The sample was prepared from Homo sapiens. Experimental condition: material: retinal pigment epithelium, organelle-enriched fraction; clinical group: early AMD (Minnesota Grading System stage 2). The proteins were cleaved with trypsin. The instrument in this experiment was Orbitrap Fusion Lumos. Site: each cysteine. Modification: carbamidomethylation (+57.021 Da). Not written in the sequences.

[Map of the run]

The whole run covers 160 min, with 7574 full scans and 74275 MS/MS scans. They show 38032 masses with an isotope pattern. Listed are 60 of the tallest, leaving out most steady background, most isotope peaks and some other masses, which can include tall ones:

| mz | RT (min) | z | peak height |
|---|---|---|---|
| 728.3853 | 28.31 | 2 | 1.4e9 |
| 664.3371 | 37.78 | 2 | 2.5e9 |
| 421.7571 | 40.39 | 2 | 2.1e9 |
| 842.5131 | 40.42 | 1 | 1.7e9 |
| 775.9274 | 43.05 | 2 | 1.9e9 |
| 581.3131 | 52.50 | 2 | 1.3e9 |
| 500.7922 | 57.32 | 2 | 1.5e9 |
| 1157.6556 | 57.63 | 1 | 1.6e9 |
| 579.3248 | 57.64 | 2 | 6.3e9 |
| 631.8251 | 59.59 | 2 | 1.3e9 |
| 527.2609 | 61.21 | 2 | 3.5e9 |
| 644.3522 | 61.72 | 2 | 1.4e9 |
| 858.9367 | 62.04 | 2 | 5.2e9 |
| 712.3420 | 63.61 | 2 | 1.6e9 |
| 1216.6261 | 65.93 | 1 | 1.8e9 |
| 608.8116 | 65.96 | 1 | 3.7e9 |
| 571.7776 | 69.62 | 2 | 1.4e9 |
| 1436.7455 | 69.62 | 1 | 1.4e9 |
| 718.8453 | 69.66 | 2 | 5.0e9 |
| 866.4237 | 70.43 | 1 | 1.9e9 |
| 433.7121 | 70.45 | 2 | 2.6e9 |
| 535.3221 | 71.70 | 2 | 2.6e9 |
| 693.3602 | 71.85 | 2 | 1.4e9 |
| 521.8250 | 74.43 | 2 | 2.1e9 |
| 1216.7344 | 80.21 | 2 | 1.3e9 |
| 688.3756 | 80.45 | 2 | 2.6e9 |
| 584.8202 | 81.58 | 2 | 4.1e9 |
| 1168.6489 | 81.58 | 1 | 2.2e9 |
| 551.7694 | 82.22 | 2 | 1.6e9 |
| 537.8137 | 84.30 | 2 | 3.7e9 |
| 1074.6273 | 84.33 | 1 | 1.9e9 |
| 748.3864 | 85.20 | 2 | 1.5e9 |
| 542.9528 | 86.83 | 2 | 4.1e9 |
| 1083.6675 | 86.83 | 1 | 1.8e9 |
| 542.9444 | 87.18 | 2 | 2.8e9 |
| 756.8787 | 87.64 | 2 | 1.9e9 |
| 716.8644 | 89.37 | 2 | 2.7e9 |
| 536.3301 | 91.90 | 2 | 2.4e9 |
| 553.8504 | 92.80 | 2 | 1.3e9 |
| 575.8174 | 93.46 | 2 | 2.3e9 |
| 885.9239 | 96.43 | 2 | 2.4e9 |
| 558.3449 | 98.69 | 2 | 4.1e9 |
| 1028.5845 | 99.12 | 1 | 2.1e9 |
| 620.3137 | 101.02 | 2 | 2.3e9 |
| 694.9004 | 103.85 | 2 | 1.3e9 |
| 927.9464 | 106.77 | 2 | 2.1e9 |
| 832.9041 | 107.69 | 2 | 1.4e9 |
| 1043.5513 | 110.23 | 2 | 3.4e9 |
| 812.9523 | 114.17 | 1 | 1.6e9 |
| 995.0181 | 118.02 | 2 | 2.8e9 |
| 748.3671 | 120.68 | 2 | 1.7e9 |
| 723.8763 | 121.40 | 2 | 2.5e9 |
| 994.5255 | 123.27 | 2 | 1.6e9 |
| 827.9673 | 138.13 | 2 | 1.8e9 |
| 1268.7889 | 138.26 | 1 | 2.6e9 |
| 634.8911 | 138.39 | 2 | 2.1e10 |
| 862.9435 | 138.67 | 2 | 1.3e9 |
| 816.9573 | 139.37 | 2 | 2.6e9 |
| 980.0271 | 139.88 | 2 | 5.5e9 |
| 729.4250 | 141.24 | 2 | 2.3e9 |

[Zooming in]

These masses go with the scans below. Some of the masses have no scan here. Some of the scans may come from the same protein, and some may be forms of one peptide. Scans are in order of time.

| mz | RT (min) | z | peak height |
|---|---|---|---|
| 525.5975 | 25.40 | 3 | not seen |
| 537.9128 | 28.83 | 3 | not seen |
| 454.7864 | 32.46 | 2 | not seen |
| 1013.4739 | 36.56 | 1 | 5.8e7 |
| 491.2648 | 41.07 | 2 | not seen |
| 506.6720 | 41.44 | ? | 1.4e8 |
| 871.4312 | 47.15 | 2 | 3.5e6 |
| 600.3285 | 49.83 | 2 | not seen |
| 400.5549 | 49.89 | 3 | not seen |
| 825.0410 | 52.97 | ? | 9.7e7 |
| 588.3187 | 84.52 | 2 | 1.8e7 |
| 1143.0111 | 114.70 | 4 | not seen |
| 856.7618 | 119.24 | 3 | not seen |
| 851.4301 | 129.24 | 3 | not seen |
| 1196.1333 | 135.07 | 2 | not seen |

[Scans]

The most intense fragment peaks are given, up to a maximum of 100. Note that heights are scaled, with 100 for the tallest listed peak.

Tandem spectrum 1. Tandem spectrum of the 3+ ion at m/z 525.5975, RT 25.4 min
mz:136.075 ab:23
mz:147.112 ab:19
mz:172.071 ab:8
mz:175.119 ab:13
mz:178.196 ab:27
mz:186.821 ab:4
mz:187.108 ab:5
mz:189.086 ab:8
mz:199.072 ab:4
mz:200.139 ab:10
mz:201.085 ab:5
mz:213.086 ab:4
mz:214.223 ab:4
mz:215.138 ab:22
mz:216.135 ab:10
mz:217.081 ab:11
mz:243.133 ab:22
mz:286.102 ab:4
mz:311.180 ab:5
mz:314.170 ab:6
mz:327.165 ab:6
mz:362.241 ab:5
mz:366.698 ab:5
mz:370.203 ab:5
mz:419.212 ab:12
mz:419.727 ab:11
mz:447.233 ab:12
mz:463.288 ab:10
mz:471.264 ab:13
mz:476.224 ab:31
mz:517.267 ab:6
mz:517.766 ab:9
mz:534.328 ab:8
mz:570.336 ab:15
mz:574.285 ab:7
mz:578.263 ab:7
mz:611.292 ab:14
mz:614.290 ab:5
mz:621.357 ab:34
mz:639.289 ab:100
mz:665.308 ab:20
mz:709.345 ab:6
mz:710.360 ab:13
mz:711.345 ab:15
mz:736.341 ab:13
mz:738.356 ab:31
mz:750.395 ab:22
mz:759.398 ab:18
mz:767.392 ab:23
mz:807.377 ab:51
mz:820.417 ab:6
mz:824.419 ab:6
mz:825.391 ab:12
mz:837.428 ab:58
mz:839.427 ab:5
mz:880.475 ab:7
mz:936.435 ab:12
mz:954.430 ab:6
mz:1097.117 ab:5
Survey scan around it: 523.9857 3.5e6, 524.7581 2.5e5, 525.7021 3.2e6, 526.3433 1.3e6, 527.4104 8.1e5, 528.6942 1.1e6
Ranking:
* RFDGYVSESATSKK (confidence 0.99)
Protein: Long-chain fatty acid transport protein 1 (SLC27A1, Q6PCB7)
What each peak is:
mz,ion
136.075,imm. Y
147.112,y1
187.108,internal VS
189.086,internal TS
199.072,internal SE-18
216.135,internal SK
217.081,internal SE
311.180,y6^2
362.241,y3
366.698,y7-18^2
419.212,y8^2
463.288,y4
476.224,b4
534.328,y5
611.292,a5
621.357,y6
639.289,b5
710.360,a6
738.356,b6
750.395,y7
807.377,b7-18
820.417,y8-17
825.391,b7
837.428,y8
936.435,b8-18
954.430,b8

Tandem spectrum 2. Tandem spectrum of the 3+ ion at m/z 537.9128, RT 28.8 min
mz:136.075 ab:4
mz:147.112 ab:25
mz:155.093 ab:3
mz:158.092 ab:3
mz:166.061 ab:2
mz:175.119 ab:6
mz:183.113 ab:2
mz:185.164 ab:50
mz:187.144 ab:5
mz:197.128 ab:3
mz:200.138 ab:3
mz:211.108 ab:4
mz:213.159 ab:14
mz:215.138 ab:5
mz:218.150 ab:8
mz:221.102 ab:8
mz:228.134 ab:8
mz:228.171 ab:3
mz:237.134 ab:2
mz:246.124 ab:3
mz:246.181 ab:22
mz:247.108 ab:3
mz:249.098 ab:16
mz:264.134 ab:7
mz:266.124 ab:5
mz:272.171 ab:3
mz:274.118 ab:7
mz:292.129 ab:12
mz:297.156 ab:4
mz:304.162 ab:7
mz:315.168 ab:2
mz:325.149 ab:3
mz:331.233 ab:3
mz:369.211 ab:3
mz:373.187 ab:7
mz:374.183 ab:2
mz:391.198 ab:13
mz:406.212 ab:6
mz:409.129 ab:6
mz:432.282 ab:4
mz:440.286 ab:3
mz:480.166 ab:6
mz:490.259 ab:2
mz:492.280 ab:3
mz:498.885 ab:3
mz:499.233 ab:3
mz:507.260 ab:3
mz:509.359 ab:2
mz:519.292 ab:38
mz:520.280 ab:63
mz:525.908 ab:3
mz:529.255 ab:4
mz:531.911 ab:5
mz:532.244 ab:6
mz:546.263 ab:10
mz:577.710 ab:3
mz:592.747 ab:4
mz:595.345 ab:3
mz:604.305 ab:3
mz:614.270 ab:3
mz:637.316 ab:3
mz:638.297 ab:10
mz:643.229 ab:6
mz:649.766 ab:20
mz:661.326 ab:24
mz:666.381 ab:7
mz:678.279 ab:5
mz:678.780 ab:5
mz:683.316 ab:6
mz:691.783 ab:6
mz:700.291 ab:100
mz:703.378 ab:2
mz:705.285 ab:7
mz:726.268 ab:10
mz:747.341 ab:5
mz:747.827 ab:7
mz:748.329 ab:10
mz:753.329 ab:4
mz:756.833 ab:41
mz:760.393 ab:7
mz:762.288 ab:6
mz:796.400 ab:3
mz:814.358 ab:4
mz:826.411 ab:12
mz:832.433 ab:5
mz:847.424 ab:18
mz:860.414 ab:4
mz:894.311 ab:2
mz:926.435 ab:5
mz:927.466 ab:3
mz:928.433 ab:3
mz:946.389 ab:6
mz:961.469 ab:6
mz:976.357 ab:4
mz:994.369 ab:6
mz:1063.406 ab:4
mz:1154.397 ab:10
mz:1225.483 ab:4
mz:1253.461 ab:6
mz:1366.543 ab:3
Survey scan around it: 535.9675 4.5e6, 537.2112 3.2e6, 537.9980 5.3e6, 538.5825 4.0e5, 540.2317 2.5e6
Ranking:
* VLTNCRDDMTCVK (confidence 0.99)
Protein: 4-trimethylaminobutyraldehyde dehydrogenase (ALDH9A1, P49189)
What each peak is:
mz,ion
147.112,y1
185.164,a2
213.159,b2
228.171,y2-18
246.181,y2
406.212,y3
507.260,y4
531.911,parent-18^3
532.244,parent-17^3
592.747,y9^2
638.297,y5
649.766,y10^2
691.783,y11-17^2
700.291,y11^2
747.827,y12-18^2
748.329,y12-18^2+i
753.329,y6
756.833,y12^2
1366.543,b11

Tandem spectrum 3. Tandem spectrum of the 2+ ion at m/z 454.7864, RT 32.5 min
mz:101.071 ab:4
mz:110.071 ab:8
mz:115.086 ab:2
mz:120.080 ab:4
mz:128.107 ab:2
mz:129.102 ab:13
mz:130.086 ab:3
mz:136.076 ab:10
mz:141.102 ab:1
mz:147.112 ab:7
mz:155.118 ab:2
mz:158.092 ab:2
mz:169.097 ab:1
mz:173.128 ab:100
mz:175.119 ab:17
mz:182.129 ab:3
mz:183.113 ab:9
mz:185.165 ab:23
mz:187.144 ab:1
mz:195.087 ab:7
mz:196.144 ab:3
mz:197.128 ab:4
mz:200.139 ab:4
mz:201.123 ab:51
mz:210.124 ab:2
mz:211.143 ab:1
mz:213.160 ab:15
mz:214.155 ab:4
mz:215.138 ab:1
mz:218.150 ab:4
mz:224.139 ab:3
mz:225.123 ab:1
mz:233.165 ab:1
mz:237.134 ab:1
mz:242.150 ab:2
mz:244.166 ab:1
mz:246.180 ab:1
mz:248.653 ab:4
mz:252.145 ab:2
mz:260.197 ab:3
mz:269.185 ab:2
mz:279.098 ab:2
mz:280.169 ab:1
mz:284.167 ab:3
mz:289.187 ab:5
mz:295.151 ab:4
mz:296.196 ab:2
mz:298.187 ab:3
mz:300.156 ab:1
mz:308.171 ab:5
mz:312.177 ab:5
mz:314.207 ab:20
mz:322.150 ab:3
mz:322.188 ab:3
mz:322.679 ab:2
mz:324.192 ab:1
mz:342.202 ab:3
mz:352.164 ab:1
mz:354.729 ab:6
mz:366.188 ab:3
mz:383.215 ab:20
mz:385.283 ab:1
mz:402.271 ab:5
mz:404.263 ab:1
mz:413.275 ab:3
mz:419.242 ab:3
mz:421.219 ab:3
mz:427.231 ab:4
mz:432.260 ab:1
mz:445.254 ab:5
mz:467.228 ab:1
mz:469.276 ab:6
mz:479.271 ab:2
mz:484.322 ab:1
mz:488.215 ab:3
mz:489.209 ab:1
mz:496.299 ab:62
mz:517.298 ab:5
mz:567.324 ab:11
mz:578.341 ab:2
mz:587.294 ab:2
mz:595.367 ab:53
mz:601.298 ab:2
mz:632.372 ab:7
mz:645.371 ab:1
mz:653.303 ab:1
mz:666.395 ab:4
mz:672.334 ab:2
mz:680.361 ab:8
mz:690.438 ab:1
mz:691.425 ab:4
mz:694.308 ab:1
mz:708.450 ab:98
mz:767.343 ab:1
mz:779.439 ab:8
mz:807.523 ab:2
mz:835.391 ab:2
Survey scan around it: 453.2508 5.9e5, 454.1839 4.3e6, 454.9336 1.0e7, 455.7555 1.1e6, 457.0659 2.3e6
Ranking:
* TVLVIAHR (confidence 0.99)
Protein: Antigen peptide transporter 2 (TAP2, Q03519) (or a close relative)
What each peak is:
mz,ion
110.071,imm. H
158.092,y1-17
173.128,a2
175.119,y1
183.113,b2-18
185.165,internal VL-28
201.123,b2
213.160,internal VL
248.653,y4^2
295.151,y2-17
296.196,b3-18
298.187,y5^2
312.177,y2
314.207,b3
322.188,internal IAH
354.729,y6^2
366.188,y3-17
383.215,y3
385.283,a4
404.263,y7^2
413.275,b4
479.271,y4-17
496.299,y4
578.341,y5-17
595.367,y5
691.425,y6-17
708.450,y6
807.523,y7

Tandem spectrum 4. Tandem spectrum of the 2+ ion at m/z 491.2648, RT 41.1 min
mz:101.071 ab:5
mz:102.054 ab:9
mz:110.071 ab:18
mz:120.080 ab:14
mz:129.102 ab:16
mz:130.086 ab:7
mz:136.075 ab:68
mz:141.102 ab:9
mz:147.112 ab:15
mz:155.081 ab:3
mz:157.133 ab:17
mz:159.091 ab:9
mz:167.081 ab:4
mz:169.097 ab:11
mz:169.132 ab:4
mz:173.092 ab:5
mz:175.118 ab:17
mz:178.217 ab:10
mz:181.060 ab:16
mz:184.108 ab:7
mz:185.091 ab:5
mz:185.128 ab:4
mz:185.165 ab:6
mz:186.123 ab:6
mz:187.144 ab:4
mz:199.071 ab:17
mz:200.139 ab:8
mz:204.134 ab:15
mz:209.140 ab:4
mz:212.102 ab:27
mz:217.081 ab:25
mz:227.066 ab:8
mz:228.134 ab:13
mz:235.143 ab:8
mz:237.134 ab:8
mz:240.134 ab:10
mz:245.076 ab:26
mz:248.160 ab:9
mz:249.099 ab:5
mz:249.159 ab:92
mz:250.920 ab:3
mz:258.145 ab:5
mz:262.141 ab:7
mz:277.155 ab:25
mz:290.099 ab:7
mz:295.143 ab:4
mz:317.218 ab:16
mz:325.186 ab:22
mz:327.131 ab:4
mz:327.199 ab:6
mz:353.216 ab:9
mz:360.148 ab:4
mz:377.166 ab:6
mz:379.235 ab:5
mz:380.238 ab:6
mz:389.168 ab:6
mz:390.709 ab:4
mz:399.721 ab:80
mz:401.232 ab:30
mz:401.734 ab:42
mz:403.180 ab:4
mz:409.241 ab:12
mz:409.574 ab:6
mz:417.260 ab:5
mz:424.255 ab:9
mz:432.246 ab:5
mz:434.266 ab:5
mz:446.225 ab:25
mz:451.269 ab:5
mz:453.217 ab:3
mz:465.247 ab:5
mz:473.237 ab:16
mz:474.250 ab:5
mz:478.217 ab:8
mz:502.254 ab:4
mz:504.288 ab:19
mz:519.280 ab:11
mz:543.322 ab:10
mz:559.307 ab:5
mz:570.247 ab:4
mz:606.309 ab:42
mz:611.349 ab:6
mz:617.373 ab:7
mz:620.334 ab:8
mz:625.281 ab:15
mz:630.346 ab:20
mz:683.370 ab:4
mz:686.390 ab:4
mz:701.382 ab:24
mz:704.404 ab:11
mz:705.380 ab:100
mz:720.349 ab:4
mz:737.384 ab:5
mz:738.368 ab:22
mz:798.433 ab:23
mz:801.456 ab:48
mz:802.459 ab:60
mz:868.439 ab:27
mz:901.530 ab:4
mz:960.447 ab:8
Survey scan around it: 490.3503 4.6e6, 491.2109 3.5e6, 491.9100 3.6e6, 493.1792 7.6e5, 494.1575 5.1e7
Ranking:
* LYVSSDLGK (confidence 0.99)
Protein: VPS10 domain-containing receptor SorCS2 (SORCS2, Q96PQ0)
What each peak is:
mz,ion
129.102,y1-18
130.086,y1-17
136.075,imm. Y
147.112,y1
186.123,y2-18
204.134,y2
249.159,a2
277.155,b2
290.099,internal SSD
295.143,y6-17^2
317.218,y3
389.168,internal VSSD
403.180,internal SSDL
432.246,y4
502.254,y5-17
519.280,y5
606.309,y6
705.380,y7
868.439,y8
Another precursor seems to contribute: EDPNLVPSISNKR (3+), giving y1 175.118, b2 245.076, y4 504.288, y5 617.373, y6 704.404, y7 801.456

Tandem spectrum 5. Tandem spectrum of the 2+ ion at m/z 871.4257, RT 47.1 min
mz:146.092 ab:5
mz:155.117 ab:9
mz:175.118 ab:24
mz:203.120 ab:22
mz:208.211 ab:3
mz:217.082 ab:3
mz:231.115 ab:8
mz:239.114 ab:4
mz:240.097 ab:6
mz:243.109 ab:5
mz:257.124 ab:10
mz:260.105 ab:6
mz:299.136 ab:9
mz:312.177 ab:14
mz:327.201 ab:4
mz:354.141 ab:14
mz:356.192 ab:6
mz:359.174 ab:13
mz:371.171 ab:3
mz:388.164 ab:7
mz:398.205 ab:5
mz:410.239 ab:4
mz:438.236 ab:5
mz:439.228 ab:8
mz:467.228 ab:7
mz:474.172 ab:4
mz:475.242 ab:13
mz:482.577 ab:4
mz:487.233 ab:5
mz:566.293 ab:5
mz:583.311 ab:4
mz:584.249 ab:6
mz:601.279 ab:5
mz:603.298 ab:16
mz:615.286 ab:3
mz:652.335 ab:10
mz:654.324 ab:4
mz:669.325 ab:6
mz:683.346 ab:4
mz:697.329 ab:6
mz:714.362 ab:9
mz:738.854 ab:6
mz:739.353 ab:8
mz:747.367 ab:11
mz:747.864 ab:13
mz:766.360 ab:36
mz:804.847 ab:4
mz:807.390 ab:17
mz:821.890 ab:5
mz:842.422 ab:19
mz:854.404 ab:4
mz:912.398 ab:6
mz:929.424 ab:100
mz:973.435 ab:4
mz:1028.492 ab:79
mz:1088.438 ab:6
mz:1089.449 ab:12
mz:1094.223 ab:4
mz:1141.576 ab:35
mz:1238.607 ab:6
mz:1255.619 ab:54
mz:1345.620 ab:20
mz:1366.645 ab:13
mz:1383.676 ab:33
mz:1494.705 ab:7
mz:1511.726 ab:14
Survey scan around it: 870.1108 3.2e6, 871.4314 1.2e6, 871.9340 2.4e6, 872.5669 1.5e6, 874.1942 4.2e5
Ranking:
* VMQQNLVYYQYHR (confidence 0.99)
Protein: Cartilage-associated protein (CRTAP, O75718)
What each peak is:
mz,ion
175.118,y1
203.120,a2
231.115,b2
243.109,internal QN
257.124,internal QQ
260.105,internal MQ
312.177,y2
327.201,internal NLV
356.192,internal QNL
359.174,b3
388.164,internal MQQ
475.242,y3
487.233,b4
584.249,b5-17
601.279,b5
603.298,y4
697.329,b6-17
714.362,b6
747.864,y11-17^2
766.360,y5
821.890,y12^2
912.398,y6-17
929.424,y6
1028.492,y7
1141.576,y8
1255.619,y9
1366.645,y10-17
1383.676,y10
1494.705,y11-17
1511.726,y11

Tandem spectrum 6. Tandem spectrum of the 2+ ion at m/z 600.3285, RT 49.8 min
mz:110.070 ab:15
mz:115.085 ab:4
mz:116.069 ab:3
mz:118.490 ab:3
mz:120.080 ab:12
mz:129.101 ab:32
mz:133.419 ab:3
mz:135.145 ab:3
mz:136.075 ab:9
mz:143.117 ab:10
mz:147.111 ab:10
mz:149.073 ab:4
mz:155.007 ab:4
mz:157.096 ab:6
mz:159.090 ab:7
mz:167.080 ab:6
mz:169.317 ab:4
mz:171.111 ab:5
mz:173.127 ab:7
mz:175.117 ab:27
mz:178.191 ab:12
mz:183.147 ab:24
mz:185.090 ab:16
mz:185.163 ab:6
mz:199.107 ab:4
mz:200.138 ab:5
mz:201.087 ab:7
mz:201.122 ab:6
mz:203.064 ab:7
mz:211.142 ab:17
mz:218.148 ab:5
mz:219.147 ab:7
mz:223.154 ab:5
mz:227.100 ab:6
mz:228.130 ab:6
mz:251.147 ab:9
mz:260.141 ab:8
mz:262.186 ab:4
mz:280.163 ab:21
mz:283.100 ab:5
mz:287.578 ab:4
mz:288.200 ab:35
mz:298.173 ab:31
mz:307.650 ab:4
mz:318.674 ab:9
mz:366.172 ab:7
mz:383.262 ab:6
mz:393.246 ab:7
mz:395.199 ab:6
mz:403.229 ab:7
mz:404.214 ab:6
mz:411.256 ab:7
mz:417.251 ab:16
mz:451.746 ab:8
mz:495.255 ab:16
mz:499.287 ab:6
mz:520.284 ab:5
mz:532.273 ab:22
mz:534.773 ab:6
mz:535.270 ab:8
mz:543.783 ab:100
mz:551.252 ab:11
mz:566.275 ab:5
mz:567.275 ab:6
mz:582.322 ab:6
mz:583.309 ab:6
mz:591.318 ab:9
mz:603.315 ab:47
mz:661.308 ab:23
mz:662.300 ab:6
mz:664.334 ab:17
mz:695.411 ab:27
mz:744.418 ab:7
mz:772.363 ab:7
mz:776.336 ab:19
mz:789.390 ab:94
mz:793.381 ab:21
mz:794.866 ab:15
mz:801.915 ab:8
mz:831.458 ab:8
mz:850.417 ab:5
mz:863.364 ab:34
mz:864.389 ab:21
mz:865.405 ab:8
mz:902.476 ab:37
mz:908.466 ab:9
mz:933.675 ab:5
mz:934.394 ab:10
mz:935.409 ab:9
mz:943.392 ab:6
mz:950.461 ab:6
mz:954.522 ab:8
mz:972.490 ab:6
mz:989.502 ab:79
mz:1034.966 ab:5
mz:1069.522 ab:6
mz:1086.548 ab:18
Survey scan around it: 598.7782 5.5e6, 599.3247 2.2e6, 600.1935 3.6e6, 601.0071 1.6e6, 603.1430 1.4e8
Ranking:
* LPSLWADNKR (confidence 0.99)
Protein: Carboxypeptidase D (CPD, O75976)
What each peak is:
mz,ion
157.096,internal PS-28
159.090,imm. W
167.080,internal PS-18
173.127,internal SL-28
175.117,y1
183.147,a2
185.090,internal PS
201.122,internal SL
211.142,b2
280.163,b3-18
298.173,b3
383.262,a4
393.246,b4-18
395.199,y6^2
411.256,b4
417.251,y3
451.746,y7^2
495.255,y8^2
532.273,y4
534.773,y9-18^2
535.270,y9-17^2
543.783,y9^2
591.318,parent-18^2
603.315,y5
772.363,y6-17
789.390,y6
902.476,y7
989.502,y8
1069.522,y9-17
1086.548,y9

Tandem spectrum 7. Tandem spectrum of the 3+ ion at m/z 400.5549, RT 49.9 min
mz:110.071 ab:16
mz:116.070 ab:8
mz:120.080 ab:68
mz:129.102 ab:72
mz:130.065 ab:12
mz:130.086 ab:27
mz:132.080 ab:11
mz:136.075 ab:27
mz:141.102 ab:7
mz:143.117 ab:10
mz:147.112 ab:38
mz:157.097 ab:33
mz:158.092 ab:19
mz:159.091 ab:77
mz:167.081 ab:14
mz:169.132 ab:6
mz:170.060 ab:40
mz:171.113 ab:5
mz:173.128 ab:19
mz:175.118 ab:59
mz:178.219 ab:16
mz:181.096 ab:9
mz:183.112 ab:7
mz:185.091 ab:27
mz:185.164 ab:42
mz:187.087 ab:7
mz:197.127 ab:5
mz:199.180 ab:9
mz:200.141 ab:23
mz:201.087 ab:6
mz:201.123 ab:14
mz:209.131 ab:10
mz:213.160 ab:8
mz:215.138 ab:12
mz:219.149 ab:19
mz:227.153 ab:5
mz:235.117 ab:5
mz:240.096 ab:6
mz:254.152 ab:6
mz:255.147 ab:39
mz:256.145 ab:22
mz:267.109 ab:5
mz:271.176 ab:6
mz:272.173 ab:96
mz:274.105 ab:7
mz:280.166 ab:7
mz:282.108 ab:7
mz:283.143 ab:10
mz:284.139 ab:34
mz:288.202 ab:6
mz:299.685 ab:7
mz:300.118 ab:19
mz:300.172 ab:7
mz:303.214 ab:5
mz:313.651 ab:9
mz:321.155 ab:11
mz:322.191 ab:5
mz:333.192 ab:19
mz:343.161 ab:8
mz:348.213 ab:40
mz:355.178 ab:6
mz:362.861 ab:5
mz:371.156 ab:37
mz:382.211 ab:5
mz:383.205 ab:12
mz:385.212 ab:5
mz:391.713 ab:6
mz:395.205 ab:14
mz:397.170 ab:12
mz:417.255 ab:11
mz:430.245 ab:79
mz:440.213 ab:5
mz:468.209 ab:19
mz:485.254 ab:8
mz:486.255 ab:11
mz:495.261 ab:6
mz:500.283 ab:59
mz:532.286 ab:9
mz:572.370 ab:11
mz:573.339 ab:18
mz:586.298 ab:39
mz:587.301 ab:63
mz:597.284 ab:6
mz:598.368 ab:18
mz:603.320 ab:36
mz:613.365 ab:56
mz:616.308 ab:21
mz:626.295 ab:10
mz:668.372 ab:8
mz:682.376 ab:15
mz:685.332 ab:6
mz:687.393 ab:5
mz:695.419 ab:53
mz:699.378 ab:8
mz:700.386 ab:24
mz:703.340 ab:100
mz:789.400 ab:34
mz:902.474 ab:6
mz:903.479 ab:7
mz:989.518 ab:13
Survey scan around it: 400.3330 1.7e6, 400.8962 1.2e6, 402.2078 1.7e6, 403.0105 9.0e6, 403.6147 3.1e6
Same neutral mass as scan 6, at another charge and at about the same time. Shared peaks include scan 6's y3, y4, y5, y6, y6^2, y7, y8 and y8^2.
Ranking:
* LPSLWADNKR (confidence 0.99)
Protein: Carboxypeptidase D (CPD, O75976)
What each peak is:
mz,ion
158.092,y1-17
159.091,imm. W
175.118,y1
209.131,y3^2
280.166,b3-18
303.214,y2
362.861,y9^3
395.205,y6^2
417.255,y3
486.255,y8-18^2
495.261,y8^2
532.286,y4
586.298,y5-17
603.320,y5
668.372,b6
789.400,y6
902.474,y7
903.479,y7+i
989.518,y8

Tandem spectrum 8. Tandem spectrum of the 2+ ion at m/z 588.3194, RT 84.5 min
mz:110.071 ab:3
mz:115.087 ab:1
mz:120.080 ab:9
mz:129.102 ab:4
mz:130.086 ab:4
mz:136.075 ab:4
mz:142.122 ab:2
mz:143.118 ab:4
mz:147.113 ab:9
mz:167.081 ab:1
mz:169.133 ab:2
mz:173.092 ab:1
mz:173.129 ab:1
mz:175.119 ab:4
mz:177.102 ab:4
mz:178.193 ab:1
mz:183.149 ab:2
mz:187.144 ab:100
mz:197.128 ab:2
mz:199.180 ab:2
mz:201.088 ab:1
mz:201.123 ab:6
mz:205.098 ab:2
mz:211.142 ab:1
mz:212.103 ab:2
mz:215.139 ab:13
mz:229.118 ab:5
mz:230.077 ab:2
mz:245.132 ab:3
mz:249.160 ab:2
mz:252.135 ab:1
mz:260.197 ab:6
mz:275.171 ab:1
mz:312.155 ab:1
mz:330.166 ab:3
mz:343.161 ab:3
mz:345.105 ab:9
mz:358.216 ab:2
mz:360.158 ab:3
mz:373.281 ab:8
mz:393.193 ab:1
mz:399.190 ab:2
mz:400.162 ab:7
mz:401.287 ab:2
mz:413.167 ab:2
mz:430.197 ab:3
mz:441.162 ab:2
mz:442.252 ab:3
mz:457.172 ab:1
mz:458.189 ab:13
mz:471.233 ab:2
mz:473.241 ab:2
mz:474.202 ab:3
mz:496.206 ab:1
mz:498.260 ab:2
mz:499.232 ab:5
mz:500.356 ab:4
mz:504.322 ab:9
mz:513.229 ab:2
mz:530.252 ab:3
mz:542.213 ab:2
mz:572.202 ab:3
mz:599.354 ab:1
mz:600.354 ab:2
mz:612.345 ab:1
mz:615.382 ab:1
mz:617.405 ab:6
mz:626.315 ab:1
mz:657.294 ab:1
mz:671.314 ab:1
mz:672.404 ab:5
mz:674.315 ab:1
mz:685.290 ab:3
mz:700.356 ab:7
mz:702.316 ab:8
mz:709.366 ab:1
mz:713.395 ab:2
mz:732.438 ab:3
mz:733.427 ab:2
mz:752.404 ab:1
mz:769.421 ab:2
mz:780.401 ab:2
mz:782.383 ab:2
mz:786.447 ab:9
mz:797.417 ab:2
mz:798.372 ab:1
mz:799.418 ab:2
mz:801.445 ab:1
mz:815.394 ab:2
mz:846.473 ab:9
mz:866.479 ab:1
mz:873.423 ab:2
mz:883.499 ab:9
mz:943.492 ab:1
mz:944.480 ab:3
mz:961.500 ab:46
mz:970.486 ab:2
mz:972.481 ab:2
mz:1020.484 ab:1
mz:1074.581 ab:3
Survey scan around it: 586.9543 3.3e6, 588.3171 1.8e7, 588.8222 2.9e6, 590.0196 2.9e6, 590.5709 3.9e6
Ranking: unidentified
Some peaks fit a peptide that may have been co-isolated: FDHVPLATPNGDVLIR (3+), giving y1 175.119, b3 400.162, y3 401.287, b4 499.232, y4 500.356, y5 615.382, y6 672.404, b6 709.366, b7 780.401, y7 786.447, y8 883.499

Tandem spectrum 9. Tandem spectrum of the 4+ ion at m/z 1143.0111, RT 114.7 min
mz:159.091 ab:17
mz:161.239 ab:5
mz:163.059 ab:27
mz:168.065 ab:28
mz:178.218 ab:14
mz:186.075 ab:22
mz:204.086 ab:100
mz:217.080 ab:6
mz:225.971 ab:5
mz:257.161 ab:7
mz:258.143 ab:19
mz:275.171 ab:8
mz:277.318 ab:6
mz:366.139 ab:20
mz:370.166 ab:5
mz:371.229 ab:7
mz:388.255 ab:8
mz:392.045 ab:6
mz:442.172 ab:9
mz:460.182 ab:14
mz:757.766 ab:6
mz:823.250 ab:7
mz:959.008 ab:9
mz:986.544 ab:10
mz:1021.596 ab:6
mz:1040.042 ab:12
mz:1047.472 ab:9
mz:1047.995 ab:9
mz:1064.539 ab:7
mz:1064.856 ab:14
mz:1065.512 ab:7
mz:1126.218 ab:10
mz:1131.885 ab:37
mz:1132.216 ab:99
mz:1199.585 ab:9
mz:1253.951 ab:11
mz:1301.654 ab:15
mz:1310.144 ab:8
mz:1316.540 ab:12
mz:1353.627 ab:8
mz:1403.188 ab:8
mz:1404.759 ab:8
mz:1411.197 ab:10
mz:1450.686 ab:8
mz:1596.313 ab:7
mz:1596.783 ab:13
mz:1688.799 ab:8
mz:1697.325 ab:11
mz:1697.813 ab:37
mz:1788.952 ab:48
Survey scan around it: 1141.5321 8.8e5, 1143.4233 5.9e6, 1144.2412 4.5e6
Ranking:
* DTWGLSDEHFQPRPEAVQFFN(+1378.48)VTTLQK (confidence 0.90)
Protein: Cartilage-associated protein (CRTAP, O75718)
What each peak is:
mz,ion
159.091,imm. W
168.065,HexNAc-2H2O
186.075,HexNAc-H2O
204.086,HexNAc
217.080,b2
257.161,y2-18
258.143,y2-17
275.171,y2
366.139,HexHexNAc
371.229,y3-17
388.255,y3
442.172,b4-18
460.182,b4
1047.472,b18^2
1131.885,Y1^3
1132.216,Y1^3+i
1199.585,Y2^3
1316.540,b11
1697.325,Y1^2
1697.813,Y1^2+i

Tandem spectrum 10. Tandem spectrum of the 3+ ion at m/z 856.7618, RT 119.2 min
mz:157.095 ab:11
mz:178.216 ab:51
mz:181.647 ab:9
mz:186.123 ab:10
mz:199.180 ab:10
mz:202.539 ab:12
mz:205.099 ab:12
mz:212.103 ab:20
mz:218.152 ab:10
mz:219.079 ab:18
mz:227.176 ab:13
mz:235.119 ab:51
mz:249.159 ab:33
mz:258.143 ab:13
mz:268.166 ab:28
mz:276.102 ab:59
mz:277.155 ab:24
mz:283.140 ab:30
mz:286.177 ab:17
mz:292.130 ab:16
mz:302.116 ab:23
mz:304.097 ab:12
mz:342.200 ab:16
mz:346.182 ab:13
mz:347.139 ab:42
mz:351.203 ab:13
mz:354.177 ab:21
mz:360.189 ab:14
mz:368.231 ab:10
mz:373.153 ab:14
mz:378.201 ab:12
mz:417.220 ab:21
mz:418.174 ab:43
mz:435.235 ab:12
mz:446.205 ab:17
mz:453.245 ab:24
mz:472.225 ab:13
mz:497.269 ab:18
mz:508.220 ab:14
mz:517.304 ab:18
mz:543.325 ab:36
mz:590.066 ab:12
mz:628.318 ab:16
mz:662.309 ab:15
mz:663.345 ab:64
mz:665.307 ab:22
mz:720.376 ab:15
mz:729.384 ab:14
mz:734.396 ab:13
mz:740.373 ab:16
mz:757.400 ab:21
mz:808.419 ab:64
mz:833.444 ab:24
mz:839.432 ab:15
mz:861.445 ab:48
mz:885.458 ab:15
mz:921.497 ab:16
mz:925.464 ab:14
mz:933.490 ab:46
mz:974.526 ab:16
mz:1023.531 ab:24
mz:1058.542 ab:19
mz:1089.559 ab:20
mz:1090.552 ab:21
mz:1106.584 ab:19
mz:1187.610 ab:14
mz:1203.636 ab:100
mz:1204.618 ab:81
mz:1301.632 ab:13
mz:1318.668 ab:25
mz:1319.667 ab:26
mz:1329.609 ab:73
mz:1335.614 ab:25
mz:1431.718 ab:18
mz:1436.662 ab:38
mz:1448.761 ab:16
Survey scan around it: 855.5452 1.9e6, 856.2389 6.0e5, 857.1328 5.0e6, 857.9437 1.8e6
Ranking:
* AGM(+15.99)AAVADPHSLLDPNAIYQELQK (confidence 0.90)
Protein: Long-chain fatty acid transport protein 1 (SLC27A1, Q6PCB7)
What each peak is:
mz,ion
212.103,b3-64
258.143,y2-17
276.102,b3
283.140,b4-64
342.200,internal LLD
347.139,b4
354.177,b5-64
418.174,b5
435.235,internal PHSL
453.245,b6-64
517.304,y4
663.345,internal PHSLLD
808.419,y6
921.497,y7
933.490,y16^2
974.526,y8-18
1089.559,y9-17
1106.584,y9
1203.636,y10
1301.632,y11-17
1318.668,y11
1319.667,y11+i
Another precursor seems to contribute: YLTMDDLTTALEGNR (2+), giving b2 277.155, y3 346.182, b3 378.201, y8 861.445, y12 1335.614, y13 1436.662

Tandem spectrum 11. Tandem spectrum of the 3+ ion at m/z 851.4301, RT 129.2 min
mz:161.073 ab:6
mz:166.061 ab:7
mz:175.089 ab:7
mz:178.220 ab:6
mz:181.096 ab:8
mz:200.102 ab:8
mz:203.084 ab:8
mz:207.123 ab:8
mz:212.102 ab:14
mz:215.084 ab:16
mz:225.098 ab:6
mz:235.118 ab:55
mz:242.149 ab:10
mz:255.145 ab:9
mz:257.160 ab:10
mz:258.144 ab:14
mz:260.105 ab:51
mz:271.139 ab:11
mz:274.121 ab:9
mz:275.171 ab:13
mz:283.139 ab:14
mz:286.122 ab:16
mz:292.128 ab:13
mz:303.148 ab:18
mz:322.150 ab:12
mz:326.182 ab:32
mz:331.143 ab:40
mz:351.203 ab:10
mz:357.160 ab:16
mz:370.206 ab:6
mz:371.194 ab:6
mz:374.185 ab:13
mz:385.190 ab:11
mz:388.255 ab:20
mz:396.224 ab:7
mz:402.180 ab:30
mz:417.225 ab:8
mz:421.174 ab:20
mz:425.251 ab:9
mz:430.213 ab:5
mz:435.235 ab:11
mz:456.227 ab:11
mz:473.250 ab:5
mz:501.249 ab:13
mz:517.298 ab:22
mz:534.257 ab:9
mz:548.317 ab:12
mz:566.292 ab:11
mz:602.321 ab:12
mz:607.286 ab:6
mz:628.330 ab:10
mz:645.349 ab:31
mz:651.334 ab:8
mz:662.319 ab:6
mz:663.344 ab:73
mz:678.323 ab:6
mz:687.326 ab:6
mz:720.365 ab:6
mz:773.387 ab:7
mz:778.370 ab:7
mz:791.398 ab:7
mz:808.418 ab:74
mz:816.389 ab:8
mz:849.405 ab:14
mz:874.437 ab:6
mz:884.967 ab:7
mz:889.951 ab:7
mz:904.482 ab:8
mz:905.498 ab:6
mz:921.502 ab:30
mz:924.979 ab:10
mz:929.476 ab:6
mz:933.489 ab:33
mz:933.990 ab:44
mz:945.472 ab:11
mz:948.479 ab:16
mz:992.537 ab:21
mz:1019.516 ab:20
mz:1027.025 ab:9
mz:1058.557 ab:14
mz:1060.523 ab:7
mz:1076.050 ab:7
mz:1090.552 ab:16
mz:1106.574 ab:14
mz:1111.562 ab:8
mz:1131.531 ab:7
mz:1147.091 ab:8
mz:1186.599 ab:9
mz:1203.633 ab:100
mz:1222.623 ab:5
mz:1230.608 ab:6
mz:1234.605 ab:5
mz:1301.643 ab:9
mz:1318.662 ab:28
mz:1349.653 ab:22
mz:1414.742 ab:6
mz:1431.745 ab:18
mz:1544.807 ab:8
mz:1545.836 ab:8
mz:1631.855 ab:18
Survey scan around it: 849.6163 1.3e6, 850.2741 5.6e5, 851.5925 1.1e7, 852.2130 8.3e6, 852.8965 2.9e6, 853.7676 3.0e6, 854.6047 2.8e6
Relative to scan 10, the neutral mass is about 16.00 Da lighter. Shared peaks include scan 10's y4, y6, y7, y9, y10, y11 and y16^2. Shifted by that mass: scan 10's b3 to 260.105, b4 to 331.143, b5 to 402.180.
Ranking:
* AGMAAVADPHSLLDPNAIYQELQK (confidence 0.99)
Protein: Long-chain fatty acid transport protein 1 (SLC27A1, Q6PCB7)
What each peak is:
mz,ion
175.089,internal MA-28
203.084,internal MA
207.123,internal PH-28
212.102,internal PN
225.098,internal HS
235.118,internal PH
242.149,internal LQ
257.160,y2-18
258.144,y2-17
260.105,b3
274.121,internal MAA
275.171,y2
283.139,internal PNA
292.128,internal YQ
303.148,a4
322.150,internal PHS
331.143,b4
371.194,internal QEL
374.185,a5
388.255,y3
396.224,internal PNAI
402.180,b5
421.174,internal YQE
435.235,internal PHSL
473.250,a6
501.249,b6
517.298,y4
534.257,internal IYQE
548.317,internal PHSLL
602.321,y10^2
628.330,y5-17
645.349,y5
663.344,internal PHSLLD
791.398,y6-17
808.418,y6
816.389,b17^2
884.967,y15^2
904.482,y7-17
921.502,y7
924.979,y16-17^2
933.489,y16^2
933.990,y16^2+i
945.472,b19-18^2
992.537,y8
1076.050,y19^2
1106.574,y9
1111.562,y20^2
1147.091,y21^2
1186.599,y10-17
1203.633,y10
1234.605,b13
1301.643,y11-17
1318.662,y11
1349.653,b14
1431.745,y12
1544.807,y13
1631.855,y14

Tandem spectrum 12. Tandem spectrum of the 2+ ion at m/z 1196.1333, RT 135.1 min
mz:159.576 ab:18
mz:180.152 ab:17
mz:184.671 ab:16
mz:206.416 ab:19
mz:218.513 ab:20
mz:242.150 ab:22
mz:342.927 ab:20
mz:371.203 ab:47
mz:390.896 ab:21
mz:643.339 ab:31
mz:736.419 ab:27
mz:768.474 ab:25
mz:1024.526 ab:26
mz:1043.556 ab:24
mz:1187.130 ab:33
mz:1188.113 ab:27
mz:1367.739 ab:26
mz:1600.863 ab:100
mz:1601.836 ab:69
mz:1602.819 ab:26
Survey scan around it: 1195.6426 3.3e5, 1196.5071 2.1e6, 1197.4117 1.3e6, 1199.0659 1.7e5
Ranking:
* SVLQNTFPHANIWDILGIHSK via the M+1 peak (confidence 0.60)
Protein: UDP-glucose:glycoprotein glucosyltransferase 2 (UGGT2, Q9NYU1), if the peptide is right
What each peak is:
mz,ion
371.203,y3
643.339,b6
1024.526,b9
1187.130,parent-17^2
1600.863,y14

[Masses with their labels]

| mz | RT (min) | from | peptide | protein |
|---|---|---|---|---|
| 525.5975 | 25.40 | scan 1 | RFDGYVSESATSKK | SLC27A1 |
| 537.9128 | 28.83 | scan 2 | VLTNCRDDMTCVK | ALDH9A1 |
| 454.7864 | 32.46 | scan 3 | TVLVIAHR | TAP2 (or a close relative) |
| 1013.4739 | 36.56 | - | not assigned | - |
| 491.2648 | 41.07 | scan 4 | LYVSSDLGK | SORCS2 |
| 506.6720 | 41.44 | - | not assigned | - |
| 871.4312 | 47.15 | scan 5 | VMQQNLVYYQYHR | CRTAP |
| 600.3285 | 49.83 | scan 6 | LPSLWADNKR | CPD |
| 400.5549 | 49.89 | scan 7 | LPSLWADNKR | CPD |
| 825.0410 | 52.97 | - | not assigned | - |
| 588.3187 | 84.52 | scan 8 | not assigned | - |
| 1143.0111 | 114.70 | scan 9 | DTWGLSDEHFQPRPEAVQFFN(+1378.48)VTTLQK | CRTAP |
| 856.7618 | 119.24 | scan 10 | AGM(+15.99)AAVADPHSLLDPNAIYQELQK | SLC27A1 |
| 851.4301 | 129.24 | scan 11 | AGMAAVADPHSLLDPNAIYQELQK | SLC27A1 |
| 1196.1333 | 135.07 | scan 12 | SVLQNTFPHANIWDILGIHSK via the M+1 peak (uncertain) | UGGT2, if the peptide is right |

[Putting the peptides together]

- Scans 1, 10 and 11: 2 peptides of Long-chain fatty acid transport protein 1 (SLC27A1, Q6PCB7). These scans cover residues 462-475 and 551-574 of its 646 residues.
- Scans 5 and 9: 2 peptides of Cartilage-associated protein (CRTAP, O75718). These scans cover residues 330-369 of its 401 residues.